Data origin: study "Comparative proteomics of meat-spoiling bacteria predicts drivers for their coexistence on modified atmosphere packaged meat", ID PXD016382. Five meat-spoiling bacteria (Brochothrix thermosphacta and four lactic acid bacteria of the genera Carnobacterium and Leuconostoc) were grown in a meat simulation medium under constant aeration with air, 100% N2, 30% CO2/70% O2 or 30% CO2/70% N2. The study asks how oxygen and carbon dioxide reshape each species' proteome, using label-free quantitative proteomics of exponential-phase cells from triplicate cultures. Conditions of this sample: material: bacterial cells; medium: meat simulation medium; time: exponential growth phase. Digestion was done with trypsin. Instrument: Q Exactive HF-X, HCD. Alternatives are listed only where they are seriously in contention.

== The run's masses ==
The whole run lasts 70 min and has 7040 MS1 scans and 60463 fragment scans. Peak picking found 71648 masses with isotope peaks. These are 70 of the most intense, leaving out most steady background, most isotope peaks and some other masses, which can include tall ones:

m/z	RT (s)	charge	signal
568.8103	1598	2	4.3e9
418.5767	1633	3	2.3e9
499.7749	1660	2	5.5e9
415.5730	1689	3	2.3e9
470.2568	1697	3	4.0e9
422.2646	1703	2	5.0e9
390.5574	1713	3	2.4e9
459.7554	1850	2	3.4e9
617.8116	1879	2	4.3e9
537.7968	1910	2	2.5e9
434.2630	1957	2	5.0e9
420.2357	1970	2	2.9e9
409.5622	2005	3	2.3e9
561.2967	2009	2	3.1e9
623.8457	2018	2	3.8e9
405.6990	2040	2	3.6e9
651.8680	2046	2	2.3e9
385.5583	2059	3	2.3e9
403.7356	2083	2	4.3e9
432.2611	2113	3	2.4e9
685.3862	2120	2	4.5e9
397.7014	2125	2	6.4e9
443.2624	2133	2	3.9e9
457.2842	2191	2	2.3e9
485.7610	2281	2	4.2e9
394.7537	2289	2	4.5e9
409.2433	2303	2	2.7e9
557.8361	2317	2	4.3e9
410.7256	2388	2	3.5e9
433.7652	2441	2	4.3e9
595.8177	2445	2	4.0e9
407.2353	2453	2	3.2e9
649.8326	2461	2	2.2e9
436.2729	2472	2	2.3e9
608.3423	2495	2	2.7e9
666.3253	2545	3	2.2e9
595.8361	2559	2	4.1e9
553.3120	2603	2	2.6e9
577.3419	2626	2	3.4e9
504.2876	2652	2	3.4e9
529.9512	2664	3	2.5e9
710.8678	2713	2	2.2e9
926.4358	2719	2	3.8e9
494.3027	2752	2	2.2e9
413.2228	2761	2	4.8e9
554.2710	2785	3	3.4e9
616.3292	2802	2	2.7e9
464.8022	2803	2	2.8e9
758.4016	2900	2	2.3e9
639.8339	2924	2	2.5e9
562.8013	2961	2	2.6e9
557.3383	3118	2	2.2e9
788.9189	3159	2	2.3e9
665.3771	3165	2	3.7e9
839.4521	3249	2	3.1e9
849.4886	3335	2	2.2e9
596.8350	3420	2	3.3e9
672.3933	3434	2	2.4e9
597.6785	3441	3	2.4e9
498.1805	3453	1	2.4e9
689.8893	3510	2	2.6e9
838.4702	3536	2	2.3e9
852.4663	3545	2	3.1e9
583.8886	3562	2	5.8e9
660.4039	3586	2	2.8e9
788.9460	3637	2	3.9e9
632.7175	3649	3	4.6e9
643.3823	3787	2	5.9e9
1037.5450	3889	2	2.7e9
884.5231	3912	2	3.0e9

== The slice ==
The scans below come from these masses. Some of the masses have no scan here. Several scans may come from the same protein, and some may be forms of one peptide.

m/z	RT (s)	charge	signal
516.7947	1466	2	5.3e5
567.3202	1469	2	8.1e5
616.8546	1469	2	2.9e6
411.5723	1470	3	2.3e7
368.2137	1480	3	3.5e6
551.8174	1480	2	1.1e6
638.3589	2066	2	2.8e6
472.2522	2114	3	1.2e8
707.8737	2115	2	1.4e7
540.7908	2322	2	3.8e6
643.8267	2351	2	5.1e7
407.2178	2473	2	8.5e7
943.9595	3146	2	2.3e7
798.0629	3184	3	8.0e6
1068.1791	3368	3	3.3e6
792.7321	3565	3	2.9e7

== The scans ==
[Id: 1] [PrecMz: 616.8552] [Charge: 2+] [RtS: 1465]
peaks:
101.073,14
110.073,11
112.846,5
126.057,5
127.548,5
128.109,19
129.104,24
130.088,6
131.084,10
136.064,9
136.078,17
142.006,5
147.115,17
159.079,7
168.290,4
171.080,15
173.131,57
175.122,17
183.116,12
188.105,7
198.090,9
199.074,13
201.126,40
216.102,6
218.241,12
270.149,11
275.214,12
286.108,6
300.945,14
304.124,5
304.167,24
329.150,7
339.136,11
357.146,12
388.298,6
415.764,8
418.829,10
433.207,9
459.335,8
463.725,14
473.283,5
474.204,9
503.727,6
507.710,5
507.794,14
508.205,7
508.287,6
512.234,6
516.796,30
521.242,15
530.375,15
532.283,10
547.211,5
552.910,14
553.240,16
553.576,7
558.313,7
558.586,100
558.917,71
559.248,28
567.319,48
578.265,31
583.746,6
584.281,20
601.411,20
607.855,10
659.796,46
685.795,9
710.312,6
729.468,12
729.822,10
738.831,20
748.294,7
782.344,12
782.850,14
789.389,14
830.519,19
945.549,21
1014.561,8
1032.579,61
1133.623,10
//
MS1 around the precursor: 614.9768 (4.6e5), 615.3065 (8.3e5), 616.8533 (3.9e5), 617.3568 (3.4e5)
Top candidate: VTSDTQAAALKK
Estimated confidence: 0.99
Could also be: -
From: peptidylprolyl isomerase (BTBSAS_90081, A0A1D2KYS8)
Assigned peaks:
147.115 y1
275.214 y2
388.298 y3
459.335 y4
530.375 y5
601.411 y6
729.468 y7
830.519 y8
415.764 y8²⁺
945.549 y9
473.283 y9²⁺
1032.579 y10
516.796 y10²⁺
1133.623 y11
567.319 y11²⁺
201.126 b2
129.104 y1-H2O
130.088 y1-NH3
1014.561 y10-H2O
507.794 y10-H2O²⁺
508.287 y10-NH3²⁺
558.313 y11-H2O²⁺
183.116 b2-H2O
270.149 b3-H2O
173.131 a2
607.855 parent-H2O²⁺
101.073 immonium Q

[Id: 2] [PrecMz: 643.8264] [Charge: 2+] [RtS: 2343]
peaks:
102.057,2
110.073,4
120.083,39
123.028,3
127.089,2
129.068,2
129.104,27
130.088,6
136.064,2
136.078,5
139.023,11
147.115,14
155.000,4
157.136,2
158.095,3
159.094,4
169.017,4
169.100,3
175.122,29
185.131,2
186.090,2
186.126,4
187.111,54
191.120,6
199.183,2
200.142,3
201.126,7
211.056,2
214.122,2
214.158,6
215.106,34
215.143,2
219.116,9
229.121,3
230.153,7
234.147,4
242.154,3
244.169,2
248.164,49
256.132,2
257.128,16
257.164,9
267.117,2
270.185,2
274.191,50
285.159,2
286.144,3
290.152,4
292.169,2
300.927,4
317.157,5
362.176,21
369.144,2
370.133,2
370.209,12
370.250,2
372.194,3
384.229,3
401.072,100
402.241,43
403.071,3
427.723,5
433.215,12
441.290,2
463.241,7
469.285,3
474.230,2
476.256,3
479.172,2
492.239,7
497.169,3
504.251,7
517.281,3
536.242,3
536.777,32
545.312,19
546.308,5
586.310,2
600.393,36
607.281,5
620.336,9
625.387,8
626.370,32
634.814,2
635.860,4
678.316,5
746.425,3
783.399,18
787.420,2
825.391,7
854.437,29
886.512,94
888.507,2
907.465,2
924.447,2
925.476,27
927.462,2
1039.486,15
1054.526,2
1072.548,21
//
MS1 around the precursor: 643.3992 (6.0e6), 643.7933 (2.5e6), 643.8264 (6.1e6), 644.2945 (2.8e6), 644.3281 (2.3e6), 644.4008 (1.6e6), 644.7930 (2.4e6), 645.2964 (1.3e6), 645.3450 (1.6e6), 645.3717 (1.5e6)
Top candidate: DVFAAYKEDTK
Estimated confidence: 0.99
Could also be: -
From: peptidylprolyl isomerase (BTBSAS_90081, A0A1D2KYS8)
Assigned peaks:
147.115 y1
248.164 y2
492.239 y4
620.336 y5
783.399 y6
854.437 y7
427.723 y7²⁺
925.476 y8
463.241 y8²⁺
1072.548 y9
536.777 y9²⁺
586.310 y10²⁺
215.106 b2
362.176 b3
433.215 b4
504.251 b5
1039.486 b9
129.104 y1-H2O
130.088 y1-NH3
230.153 y2-H2O
474.230 y4-H2O
907.465 y8-H2O
1054.526 y9-H2O
187.111 a2
476.256 a5
290.152 FAA internal
536.242 YKED internal
102.057 immonium E
120.083 immonium F
136.078 immonium Y

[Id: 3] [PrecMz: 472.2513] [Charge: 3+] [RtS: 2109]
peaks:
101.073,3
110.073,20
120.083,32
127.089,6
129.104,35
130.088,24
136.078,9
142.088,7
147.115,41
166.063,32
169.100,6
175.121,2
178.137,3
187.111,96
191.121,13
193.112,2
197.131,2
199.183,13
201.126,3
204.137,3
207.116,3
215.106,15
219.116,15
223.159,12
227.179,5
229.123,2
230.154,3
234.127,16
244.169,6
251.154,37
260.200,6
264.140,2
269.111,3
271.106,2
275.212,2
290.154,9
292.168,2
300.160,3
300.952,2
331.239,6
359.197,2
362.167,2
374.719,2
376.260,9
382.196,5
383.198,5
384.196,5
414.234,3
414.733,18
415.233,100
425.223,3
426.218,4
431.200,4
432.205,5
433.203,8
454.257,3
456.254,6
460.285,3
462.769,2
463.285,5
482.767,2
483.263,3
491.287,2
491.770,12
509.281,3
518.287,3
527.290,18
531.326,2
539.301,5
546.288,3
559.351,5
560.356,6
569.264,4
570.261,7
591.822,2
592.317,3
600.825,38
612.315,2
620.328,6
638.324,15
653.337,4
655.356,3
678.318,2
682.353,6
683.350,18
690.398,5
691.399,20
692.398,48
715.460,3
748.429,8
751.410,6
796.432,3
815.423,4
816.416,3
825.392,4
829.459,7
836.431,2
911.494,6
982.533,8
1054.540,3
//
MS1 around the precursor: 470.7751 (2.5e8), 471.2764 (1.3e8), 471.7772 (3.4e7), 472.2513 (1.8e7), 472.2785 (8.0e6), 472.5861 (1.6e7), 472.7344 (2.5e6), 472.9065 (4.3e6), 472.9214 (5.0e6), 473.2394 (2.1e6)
Against scan 2, this peptide measures about 128.09 Da heavier. Shared peaks include that scan's b2 and y1. Shifted by that mass: scan 2's y2 to 376.260 (y3 here), y4 to 620.328 (y5 here), y5 to 748.429 (y6 here), y6 to 911.494 (y7 here), y7 to 982.533 (y8 here).
Top candidate: DVFAAYKEDTKK
Estimated confidence: 0.99
Could also be: -
From: peptidylprolyl isomerase (BTBSAS_90081, A0A1D2KYS8)
Assigned peaks:
147.115 y1
275.212 y2
376.260 y3
491.287 y4
620.328 y5
748.429 y6
374.719 y6²⁺
911.494 y7
456.254 y7²⁺
982.533 y8
491.770 y8²⁺
527.290 y9²⁺
600.825 y10²⁺
215.106 b2
129.104 y1-H2O
130.088 y1-NH3
482.767 y8-H2O²⁺
518.287 y9-H2O²⁺
591.822 y10-H2O²⁺
592.317 y10-NH3²⁺
187.111 a2
290.154 FAA internal
120.083 immonium F
136.078 immonium Y
Probably co-isolated: IHMVEAIK, 2+, precursor 470.78. Ions: b2 251.154, y2 260.200, y3 331.239, b3 382.196, y4 460.285, y5 559.351, y6 690.398

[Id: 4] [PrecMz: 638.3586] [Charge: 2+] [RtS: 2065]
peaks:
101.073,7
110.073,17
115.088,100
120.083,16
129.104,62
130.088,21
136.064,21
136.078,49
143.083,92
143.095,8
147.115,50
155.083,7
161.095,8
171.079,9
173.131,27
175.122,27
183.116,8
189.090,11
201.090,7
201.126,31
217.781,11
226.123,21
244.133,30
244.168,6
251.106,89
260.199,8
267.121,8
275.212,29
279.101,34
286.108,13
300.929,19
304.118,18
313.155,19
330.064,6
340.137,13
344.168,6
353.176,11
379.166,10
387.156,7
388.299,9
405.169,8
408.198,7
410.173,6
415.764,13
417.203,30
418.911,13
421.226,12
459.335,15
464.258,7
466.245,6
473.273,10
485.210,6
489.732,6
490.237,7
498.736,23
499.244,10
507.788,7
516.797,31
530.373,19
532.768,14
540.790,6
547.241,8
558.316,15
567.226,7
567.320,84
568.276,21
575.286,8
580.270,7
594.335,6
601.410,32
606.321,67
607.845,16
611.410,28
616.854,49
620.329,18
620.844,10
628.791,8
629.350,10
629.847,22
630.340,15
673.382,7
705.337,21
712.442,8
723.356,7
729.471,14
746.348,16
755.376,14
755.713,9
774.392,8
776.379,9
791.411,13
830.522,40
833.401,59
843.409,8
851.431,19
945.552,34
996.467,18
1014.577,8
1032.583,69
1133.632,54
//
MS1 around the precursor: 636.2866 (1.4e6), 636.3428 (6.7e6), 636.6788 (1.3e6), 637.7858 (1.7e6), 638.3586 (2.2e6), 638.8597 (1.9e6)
Relative to scan 1, this peptide measures about 43.01 Da heavier. Recurring here: that scan's y7, y8, y8²⁺, y9, y10, y10²⁺, y11 and y11²⁺. Shifted by that mass: that scan's b2 to 244.133.
Top candidate: (carb)-VTSDTQAAALKK
Estimated confidence: 0.90
Could also be: -
From: peptidylprolyl isomerase (BTBSAS_90081, A0A1D2KYS8)
Assigned peaks:
147.115 y1
275.212 y2
388.299 y3
459.335 y4
530.373 y5
601.410 y6
729.471 y7
830.522 y8
415.764 y8²⁺
945.552 y9
1032.583 y10
516.797 y10²⁺
1133.632 y11
567.320 y11²⁺
143.083 b1
244.133 b2
547.241 b5
746.348 b7
129.104 y1-H2O
130.088 y1-NH3
712.442 y7-NH3
1014.577 y10-H2O
507.788 y10-H2O²⁺
558.316 y11-H2O²⁺
226.123 b2-H2O
313.155 b3-H2O
115.088 a1
629.350 parent-H2O²⁺
629.847 parent-NH3²⁺
161.095 TS-CO internal
171.079 TS-H2O internal
189.090 TS internal
286.108 TSD-H2O internal
304.118 TSD internal
405.169 TSDT internal
101.073 immonium Q

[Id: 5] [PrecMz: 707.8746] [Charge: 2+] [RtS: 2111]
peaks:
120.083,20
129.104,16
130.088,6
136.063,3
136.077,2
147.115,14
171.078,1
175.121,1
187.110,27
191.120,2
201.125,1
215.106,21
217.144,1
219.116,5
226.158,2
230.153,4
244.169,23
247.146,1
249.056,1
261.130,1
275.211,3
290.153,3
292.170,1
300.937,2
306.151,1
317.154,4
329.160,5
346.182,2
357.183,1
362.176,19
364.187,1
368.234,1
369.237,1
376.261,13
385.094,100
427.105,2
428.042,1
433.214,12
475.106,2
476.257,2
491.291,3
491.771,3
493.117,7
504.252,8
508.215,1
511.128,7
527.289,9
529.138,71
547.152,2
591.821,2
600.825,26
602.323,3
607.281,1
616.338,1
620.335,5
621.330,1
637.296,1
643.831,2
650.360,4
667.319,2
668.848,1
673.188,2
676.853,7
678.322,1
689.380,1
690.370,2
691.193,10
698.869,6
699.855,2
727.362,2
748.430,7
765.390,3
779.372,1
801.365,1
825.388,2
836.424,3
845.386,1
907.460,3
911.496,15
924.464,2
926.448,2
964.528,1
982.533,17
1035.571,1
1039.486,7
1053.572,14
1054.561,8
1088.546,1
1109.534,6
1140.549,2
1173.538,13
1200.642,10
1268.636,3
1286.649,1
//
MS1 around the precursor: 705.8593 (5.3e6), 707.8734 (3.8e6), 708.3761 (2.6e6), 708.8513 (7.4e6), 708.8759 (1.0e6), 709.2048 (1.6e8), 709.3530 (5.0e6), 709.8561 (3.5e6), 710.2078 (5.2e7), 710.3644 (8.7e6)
The same neutral mass as scan 3, in a different charge state and at about the same time. Recurring here: scan 3's y4, y5, y6, y7, y8, y8²⁺, y9²⁺ and y10²⁺.
Top candidate: DVFAAYKEDTKK
Estimated confidence: 0.99
Could also be: -
From: peptidylprolyl isomerase (BTBSAS_90081, A0A1D2KYS8)
Assigned peaks:
147.115 y1
275.211 y2
376.261 y3
491.291 y4
620.335 y5
748.430 y6
911.496 y7
982.533 y8
491.771 y8²⁺
1053.572 y9
527.289 y9²⁺
1200.642 y10
600.825 y10²⁺
650.360 y11²⁺
215.106 b2
362.176 b3
433.214 b4
504.252 b5
667.319 b6
924.464 b8
1039.486 b9
1268.636 b11
129.104 y1-H2O
130.088 y1-NH3
602.323 y5-H2O
964.528 y8-H2O
1035.571 y9-H2O
591.821 y10-H2O²⁺
187.110 a2
476.257 a5
698.869 parent-H2O²⁺
191.120 FA-CO internal
219.116 FA internal
230.153 TK internal
247.146 VF internal
290.153 FAA internal
292.170 YK internal
306.151 AAY internal
120.083 immonium F
136.077 immonium Y

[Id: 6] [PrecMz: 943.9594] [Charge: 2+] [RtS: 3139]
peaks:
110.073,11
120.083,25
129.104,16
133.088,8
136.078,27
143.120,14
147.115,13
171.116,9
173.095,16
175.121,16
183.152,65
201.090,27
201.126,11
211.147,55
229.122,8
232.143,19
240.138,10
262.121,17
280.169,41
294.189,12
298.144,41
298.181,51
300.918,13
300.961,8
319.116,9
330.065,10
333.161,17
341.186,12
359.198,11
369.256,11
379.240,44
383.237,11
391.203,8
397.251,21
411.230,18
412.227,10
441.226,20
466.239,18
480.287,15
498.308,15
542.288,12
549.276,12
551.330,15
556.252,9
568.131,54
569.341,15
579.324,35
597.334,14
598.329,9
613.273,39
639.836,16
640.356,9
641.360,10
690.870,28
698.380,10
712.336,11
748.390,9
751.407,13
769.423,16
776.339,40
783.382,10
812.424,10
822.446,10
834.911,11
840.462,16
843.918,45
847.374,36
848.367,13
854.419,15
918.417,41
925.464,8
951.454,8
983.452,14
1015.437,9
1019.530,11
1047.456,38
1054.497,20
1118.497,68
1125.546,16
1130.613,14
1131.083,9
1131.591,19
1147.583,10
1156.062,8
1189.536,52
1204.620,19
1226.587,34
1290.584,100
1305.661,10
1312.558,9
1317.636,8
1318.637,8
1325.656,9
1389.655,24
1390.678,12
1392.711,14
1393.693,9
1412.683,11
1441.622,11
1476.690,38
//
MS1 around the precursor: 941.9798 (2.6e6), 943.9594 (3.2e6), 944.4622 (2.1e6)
Top candidate: AEPLSVTAAEAAYGDM(ox)FK
Estimated confidence: 0.99
Could also be: -
From: peptidylprolyl isomerase (BTBSAS_90081, A0A1D2KYS8)
Assigned peaks:
147.115 y1
294.189 y2
441.226 y3
556.252 y4
613.273 y5
776.339 y6
847.374 y7
918.417 y8
1047.456 y9
1118.497 y10
1189.536 y11
1290.584 y12
1389.655 y13
1476.690 y14
843.918 y16²⁺
201.090 b2
298.144 b3
411.230 b4
597.334 b6
698.380 b7
769.423 b8
840.462 b9
129.104 y1-H2O
549.276 y5-CH4SO
712.336 y6-CH4SO
783.382 y7-CH4SO
854.419 y8-CH4SO
1054.497 y10-CH4SO
1226.587 y12-CH4SO
1325.656 y13-CH4SO
1412.683 y14-CH4SO
834.911 y16-H2O²⁺
579.324 b6-H2O
751.407 b8-H2O
822.446 b9-H2O
173.095 a2
383.237 a4
569.341 a6
183.152 PL-CO internal
201.126 LS internal
211.147 PL internal
280.169 PLS-H2O internal
298.181 PLS internal
359.198 SVTA internal
397.251 PLSV internal
120.083 immonium F
136.078 immonium Y

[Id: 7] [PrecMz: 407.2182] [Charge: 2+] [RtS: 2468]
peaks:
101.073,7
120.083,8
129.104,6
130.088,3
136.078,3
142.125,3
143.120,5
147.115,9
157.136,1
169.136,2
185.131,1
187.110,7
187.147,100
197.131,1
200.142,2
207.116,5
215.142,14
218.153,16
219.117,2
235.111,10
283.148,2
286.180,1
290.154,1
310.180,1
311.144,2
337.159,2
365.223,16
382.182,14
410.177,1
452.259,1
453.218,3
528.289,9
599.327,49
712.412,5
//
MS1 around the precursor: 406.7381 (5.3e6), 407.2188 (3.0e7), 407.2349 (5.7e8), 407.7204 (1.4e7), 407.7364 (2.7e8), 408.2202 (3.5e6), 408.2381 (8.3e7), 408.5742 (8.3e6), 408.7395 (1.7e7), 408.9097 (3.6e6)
Compared with scan 2, this peptide measures about 473.22 Da lighter. The peaks in common include scan 2's y1. Shifted by that mass: that scan's y6 to 310.180 (y2 here), y8 to 452.259 (y4 here), y9 to 599.327 (y5 here).
Top candidate: DVFAAYK
Estimated confidence: 0.65
Could also be: something else 0.35
From: peptidylprolyl isomerase (BTBSAS_90081, A0A1D2KYS8), if the peptide is right
Assigned peaks:
147.115 y1
310.180 y2
452.259 y4
599.327 y5
130.088 y1-NH3
187.110 a2
120.083 immonium F
136.078 immonium Y

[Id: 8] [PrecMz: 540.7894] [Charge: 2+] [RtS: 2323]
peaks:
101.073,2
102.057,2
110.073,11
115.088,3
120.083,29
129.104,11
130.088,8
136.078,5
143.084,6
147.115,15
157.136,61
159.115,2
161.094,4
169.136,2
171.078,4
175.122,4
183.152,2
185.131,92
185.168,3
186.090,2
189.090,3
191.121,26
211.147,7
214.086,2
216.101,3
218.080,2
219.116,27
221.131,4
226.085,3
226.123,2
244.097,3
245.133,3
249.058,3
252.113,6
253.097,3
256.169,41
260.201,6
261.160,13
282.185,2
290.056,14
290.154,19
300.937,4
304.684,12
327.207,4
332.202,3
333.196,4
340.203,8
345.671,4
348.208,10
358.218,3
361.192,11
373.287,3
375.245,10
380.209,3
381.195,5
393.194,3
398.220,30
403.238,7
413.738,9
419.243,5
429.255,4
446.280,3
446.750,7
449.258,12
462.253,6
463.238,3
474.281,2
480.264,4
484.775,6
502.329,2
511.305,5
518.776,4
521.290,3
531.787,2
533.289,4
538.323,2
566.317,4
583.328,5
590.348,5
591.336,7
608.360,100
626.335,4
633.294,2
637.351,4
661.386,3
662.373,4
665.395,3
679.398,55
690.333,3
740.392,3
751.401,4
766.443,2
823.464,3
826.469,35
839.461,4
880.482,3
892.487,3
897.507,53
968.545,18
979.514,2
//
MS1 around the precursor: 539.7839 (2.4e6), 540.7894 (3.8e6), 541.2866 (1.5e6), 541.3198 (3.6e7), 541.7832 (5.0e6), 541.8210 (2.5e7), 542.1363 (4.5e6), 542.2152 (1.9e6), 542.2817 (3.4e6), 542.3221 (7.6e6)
Top candidate: TSS(-h2o)GTYEIIK
Estimated confidence: 0.35
Could also be: something else 0.65
From: peptidylprolyl isomerase (BTBSAS_90081, A0A1D2KYS8), if the peptide is right
Assigned peaks:
147.115 y1
260.201 y2
373.287 y3
502.329 y4
665.395 y5
333.196 y5²⁺
766.443 y6
823.464 y7
892.487 y8
446.750 y8²⁺
979.514 y9
189.090 b2
129.104 y1-H2O
130.088 y1-NH3
403.238 y7-H2O²⁺
171.078 b2-H2O
161.094 a2
531.787 parent-H2O²⁺
102.057 immonium E
136.078 immonium Y

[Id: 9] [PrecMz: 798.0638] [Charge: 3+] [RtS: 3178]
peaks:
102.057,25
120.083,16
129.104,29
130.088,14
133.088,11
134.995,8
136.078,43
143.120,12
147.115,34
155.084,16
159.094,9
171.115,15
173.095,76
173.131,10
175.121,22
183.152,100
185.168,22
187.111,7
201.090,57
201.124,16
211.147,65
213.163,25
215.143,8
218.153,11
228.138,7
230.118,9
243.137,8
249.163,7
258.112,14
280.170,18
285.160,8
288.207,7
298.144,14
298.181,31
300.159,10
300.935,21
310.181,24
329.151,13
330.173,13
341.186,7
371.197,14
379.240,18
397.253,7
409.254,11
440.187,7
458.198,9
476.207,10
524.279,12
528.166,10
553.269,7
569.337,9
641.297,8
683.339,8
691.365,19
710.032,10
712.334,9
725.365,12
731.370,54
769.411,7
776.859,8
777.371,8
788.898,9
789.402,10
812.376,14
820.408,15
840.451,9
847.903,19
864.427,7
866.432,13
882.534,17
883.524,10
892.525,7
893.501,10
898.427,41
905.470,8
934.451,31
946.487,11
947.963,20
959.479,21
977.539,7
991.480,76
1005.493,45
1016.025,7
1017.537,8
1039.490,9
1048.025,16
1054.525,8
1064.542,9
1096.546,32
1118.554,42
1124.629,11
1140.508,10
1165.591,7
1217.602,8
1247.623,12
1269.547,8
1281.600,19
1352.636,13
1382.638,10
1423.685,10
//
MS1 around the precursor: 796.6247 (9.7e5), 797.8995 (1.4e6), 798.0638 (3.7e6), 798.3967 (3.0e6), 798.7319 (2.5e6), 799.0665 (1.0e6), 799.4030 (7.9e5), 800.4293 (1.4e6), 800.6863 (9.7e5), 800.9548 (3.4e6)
Against scan 6, this peptide measures about 505.27 Da heavier. Recurring here: that scan's b2, b3, b8, b9 and y1. Moved by the same mass, divided by the ion's charge: that scan's y3 to 946.487 (y7 here), y6 to 1281.600 (y10 here), y7 to 1352.636 (y11 here), y8 to 1423.685 (y12 here), y16²⁺ to 1096.546 (y20²⁺ here).
Top candidate: AEPLSVTAAEAAYGDM(ox)FKDVYK
Estimated confidence: 0.99
Could also be: -
From: peptidylprolyl isomerase (BTBSAS_90081, A0A1D2KYS8)
Assigned peaks:
147.115 y1
310.181 y2
409.254 y3
524.279 y4
946.487 y7
1281.600 y10
641.297 y10²⁺
1352.636 y11
1423.685 y12
712.334 y12²⁺
776.859 y13²⁺
812.376 y14²⁺
847.903 y15²⁺
898.427 y16²⁺
947.963 y17²⁺
991.480 y18²⁺
1048.025 y19²⁺
1096.546 y20²⁺
731.370 y20³⁺
201.090 b2
298.144 b3
769.411 b8
840.451 b9
129.104 y1-H2O
130.088 y1-NH3
1217.602 y10-CH4SO
866.432 y16-CH4SO²⁺
959.479 y18-CH4SO²⁺
1016.025 y19-CH4SO²⁺
1064.542 y20-CH4SO²⁺
173.095 a2
280.170 PLS-H2O internal
298.181 PLS internal
397.253 PLSV internal
569.337 PLSVTA internal
102.057 immonium E
120.083 immonium F
136.078 immonium Y

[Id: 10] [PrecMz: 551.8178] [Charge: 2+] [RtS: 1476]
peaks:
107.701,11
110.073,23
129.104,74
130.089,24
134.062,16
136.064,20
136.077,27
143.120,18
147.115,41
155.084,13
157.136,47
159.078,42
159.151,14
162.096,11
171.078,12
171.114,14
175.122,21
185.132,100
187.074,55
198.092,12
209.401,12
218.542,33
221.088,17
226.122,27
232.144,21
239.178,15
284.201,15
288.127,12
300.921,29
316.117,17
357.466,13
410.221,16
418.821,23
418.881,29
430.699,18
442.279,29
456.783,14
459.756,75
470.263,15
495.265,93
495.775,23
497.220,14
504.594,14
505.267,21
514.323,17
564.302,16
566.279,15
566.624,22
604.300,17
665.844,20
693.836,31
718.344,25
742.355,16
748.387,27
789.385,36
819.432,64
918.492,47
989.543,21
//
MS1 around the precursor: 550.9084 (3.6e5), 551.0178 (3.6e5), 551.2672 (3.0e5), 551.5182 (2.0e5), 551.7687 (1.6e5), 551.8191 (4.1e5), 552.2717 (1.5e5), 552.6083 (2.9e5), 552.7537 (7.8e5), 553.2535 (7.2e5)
Top candidate: IAVADKASAEK
Estimated confidence: 0.99
Could also be: -
From: peptidylprolyl isomerase (BTBSAS_90081, A0A1D2KYS8)
Assigned peaks:
147.115 y1
505.267 y5
748.387 y7
819.432 y8
410.221 y8²⁺
918.492 y9
459.756 y9²⁺
989.543 y10
495.265 y10²⁺
185.132 b2
284.201 b3
470.263 b5
129.104 y1-H2O
130.089 y1-NH3
157.136 a2

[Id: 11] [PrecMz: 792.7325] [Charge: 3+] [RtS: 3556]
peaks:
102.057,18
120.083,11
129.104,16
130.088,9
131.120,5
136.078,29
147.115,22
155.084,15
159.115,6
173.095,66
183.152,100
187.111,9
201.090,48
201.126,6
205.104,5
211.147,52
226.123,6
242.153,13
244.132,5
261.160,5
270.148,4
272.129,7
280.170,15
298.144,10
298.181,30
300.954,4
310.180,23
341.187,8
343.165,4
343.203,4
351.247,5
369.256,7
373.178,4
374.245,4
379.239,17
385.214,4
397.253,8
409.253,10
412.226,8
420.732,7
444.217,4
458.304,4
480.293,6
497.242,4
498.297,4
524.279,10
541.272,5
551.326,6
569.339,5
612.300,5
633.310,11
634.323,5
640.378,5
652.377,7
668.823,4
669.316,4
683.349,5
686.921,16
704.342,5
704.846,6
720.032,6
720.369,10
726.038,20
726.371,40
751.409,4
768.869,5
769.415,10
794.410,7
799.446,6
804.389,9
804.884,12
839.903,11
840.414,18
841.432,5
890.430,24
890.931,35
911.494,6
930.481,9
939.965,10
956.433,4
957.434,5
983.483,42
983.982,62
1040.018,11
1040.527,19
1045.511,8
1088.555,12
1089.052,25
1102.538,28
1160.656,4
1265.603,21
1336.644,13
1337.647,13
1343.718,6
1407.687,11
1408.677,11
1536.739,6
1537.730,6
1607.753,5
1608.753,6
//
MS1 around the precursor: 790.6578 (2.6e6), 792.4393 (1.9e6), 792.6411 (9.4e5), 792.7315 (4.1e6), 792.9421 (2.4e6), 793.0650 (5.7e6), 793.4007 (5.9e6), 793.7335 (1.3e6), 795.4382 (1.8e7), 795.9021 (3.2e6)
Against scan 9, this peptide measures about 15.99 Da lighter. Shared peaks include scan 9's b2, b3, b8, y1, y2, y3 and y4. Moved by the same mass, divided by the ion's charge: that scan's y7 to 930.481, y10 to 1265.603, y10²⁺ to 633.310, y11 to 1336.644, y12 to 1407.687.
Top candidate: AEPLSVTAAEAAYGDMFKDVYK
Estimated confidence: 0.99
Could also be: -
From: peptidylprolyl isomerase (BTBSAS_90081, A0A1D2KYS8)
Assigned peaks:
147.115 y1
310.180 y2
409.253 y3
524.279 y4
652.377 y5
799.446 y6
930.481 y7
1045.511 y8
1102.538 y9
1265.603 y10
633.310 y10²⁺
1336.644 y11
668.823 y11²⁺
1407.687 y12
704.342 y12²⁺
1536.739 y13
768.869 y13²⁺
1607.753 y14
804.389 y14²⁺
839.903 y15²⁺
890.430 y16²⁺
939.965 y17²⁺
983.483 y18²⁺
1040.018 y19²⁺
1088.555 y20²⁺
726.038 y20³⁺
201.090 b2
298.144 b3
769.415 b8
1040.527 b11
129.104 y1-H2O
130.088 y1-NH3
751.409 b8-H2O
173.095 a2
270.148 a3
226.123 TAA-H2O internal
244.132 TAA internal
272.129 AAE internal
280.170 PLS-H2O internal
298.181 PLS internal
343.165 AAEA internal
343.203 KDV internal
373.178 TAAE internal
397.253 PLSV internal
498.297 PLSVT internal
569.339 PLSVTA internal
102.057 immonium E
120.083 immonium F
136.078 immonium Y
704.846 y12²⁺+i
726.371 y20³⁺+i
804.884 y14²⁺+i
890.931 y16²⁺+i
983.982 y18²⁺+i
1089.052 y20²⁺+i
1337.647 y11+i
1537.730 y13+i
1608.753 y14+i

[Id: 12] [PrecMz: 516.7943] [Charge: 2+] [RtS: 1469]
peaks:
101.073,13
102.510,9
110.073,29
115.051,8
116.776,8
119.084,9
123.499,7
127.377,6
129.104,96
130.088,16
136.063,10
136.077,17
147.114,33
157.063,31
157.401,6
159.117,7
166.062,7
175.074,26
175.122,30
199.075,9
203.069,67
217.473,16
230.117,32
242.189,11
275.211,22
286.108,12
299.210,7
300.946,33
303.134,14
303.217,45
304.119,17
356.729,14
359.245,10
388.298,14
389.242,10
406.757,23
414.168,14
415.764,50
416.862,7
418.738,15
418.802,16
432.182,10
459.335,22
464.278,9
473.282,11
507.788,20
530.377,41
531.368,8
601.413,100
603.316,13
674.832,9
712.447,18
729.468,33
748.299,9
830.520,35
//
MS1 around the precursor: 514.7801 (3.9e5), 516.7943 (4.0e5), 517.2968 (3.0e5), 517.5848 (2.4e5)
Against scan 1, the neutral mass is about 200.12 Da lighter. Shared peaks include scan 1's y3, y4, y5, y6, y7, y8, y8²⁺ and y9²⁺.
Top candidate: SDTQAAALKK
Estimated confidence: 0.99
Could also be: -
From: peptidylprolyl isomerase (BTBSAS_90081, A0A1D2KYS8)
Assigned peaks:
147.114 y1
275.211 y2
388.298 y3
459.335 y4
530.377 y5
601.413 y6
729.468 y7
830.520 y8
415.764 y8²⁺
473.282 y9²⁺
203.069 b2
304.119 b3
432.182 b4
129.104 y1-H2O
130.088 y1-NH3
712.447 y7-NH3
356.729 y7-NH3²⁺
406.757 y8-H2O²⁺
464.278 y9-H2O²⁺
286.108 b3-H2O
414.168 b4-H2O
175.074 a2
507.788 parent-H2O²⁺
230.117 TQ internal
242.189 LK internal
101.073 immonium Q

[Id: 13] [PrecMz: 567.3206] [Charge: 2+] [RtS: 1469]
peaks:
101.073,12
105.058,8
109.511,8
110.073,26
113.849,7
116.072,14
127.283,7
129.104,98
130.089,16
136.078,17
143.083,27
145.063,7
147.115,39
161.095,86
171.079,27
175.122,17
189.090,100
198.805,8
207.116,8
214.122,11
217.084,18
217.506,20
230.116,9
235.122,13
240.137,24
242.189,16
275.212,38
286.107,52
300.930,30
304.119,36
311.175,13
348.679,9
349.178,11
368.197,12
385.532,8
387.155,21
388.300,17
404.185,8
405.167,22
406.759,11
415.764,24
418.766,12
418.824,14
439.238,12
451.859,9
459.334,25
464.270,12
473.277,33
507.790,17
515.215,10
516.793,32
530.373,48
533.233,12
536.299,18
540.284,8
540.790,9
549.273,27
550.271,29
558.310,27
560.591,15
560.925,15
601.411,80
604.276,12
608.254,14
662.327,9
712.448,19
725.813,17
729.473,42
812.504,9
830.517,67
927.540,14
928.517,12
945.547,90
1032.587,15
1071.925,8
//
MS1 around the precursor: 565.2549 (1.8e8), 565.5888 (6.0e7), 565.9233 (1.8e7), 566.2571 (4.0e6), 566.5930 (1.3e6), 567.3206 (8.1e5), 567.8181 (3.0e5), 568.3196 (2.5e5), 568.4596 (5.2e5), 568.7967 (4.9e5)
Compared with scan 1, the neutral mass is about 99.07 Da lighter. The two peak together, so the shorter may have broken off the longer in the ion source. The peaks in common include scan 1's y6, y7, y8, y8²⁺, y9, y9²⁺, y10 and y10²⁺.
Top candidate: TSDTQAAALKK
Estimated confidence: 0.99
Could also be: -
From: peptidylprolyl isomerase (BTBSAS_90081, A0A1D2KYS8)
Assigned peaks:
147.115 y1
275.212 y2
388.300 y3
459.334 y4
530.373 y5
601.411 y6
729.473 y7
830.517 y8
415.764 y8²⁺
945.547 y9
473.277 y9²⁺
1032.587 y10
516.793 y10²⁺
189.090 b2
304.119 b3
405.167 b4
533.233 b5
129.104 y1-H2O
130.089 y1-NH3
712.448 y7-NH3
812.504 y8-H2O
406.759 y8-H2O²⁺
927.540 y9-H2O
928.517 y9-NH3
464.270 y9-H2O²⁺
507.790 y10-H2O²⁺
171.079 b2-H2O
286.107 b3-H2O
387.155 b4-H2O
515.215 b5-H2O
161.095 a2
558.310 parent-H2O²⁺
143.083 AA internal
214.122 AAA internal
217.084 DT internal
230.116 TQ internal
242.189 LK internal
101.073 immonium Q

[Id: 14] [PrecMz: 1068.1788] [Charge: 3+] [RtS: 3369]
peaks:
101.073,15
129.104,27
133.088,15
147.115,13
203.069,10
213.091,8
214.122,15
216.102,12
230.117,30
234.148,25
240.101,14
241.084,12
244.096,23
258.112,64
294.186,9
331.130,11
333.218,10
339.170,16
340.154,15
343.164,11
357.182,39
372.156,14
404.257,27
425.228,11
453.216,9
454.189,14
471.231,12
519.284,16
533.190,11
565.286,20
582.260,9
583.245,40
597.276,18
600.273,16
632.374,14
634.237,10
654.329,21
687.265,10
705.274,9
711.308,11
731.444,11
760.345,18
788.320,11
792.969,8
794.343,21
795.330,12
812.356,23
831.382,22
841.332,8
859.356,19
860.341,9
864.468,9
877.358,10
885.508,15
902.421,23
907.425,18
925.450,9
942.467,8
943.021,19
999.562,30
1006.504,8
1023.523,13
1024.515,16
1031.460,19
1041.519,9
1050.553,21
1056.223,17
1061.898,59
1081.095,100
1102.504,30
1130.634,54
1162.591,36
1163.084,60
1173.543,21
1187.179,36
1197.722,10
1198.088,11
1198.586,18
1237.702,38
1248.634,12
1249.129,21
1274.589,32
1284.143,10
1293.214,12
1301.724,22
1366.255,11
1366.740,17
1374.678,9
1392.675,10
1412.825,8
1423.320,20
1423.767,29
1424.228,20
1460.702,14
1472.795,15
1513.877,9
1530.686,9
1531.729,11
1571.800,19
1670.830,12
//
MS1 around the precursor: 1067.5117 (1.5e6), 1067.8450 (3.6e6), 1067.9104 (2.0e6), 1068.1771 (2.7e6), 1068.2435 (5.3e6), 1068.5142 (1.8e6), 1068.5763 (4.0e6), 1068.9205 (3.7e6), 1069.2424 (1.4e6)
Top candidate: SDSQDTATAPNGGKAEPLSVTAAEAAYGDMFK selected as M+2
Estimated confidence: 0.98
Could also be: -
From: peptidylprolyl isomerase (BTBSAS_90081, A0A1D2KYS8)
Assigned peaks:
147.115 y1
294.186 y2
425.228 y3
597.276 y5
760.345 y6
831.382 y7
902.421 y8
1031.460 y9
1102.504 y10
1173.543 y11
1274.589 y12
1460.702 y14
1670.830 y16
1162.591 y23²⁺
1198.088 y24²⁺
1248.634 y25²⁺
1284.143 y26²⁺
203.069 b2
533.190 b5
634.237 b6
705.274 b7
877.358 b9
1530.686 b16
129.104 y1-H2O
687.265 b7-H2O
788.320 b8-H2O
859.356 b9-H2O
860.341 b9-NH3
101.073 immonium Q
1163.084 y23²⁺+i
1198.586 y24²⁺+i
1249.129 y25²⁺+i

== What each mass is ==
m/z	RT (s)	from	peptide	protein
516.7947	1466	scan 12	SDTQAAALKK	peptidylprolyl isomerase (A0A1D2KYS8)
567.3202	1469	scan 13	TSDTQAAALKK	peptidylprolyl isomerase (A0A1D2KYS8)
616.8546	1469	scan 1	VTSDTQAAALKK	peptidylprolyl isomerase (A0A1D2KYS8)
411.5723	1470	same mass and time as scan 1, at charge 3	VTSDTQAAALKK	peptidylprolyl isomerase (A0A1D2KYS8)
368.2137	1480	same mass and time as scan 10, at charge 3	IAVADKASAEK	peptidylprolyl isomerase (A0A1D2KYS8)
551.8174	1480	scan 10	IAVADKASAEK	peptidylprolyl isomerase (A0A1D2KYS8)
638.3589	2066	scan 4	(carb)-VTSDTQAAALKK	peptidylprolyl isomerase (A0A1D2KYS8)
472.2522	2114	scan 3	DVFAAYKEDTKK	peptidylprolyl isomerase (A0A1D2KYS8)
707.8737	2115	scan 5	DVFAAYKEDTKK	peptidylprolyl isomerase (A0A1D2KYS8)
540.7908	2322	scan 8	TSS(-h2o)GTYEIIK (only a guess)	peptidylprolyl isomerase (A0A1D2KYS8), if the peptide is right
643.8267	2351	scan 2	DVFAAYKEDTK	peptidylprolyl isomerase (A0A1D2KYS8)
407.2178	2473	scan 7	DVFAAYK (uncertain)	peptidylprolyl isomerase (A0A1D2KYS8), if the peptide is right
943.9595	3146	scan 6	AEPLSVTAAEAAYGDM(ox)FK	peptidylprolyl isomerase (A0A1D2KYS8)
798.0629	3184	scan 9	AEPLSVTAAEAAYGDM(ox)FKDVYK	peptidylprolyl isomerase (A0A1D2KYS8)
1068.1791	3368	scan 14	SDSQDTATAPNGGKAEPLSVTAAEAAYGDMFK selected as M+2	peptidylprolyl isomerase (A0A1D2KYS8)
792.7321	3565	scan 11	AEPLSVTAAEAAYGDMFKDVYK	peptidylprolyl isomerase (A0A1D2KYS8)

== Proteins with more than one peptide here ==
- Scans 1, 2, 3, 4, 5, 6, 9, 10, 11, 12, 13 and 14: 9 peptides of peptidylprolyl isomerase (BTBSAS_90081, A0A1D2KYS8). These scans cover residues 156-166, 183-218, 265-276 and 292-303 of its 305 residues. Scans 7 and 8 may belong here too.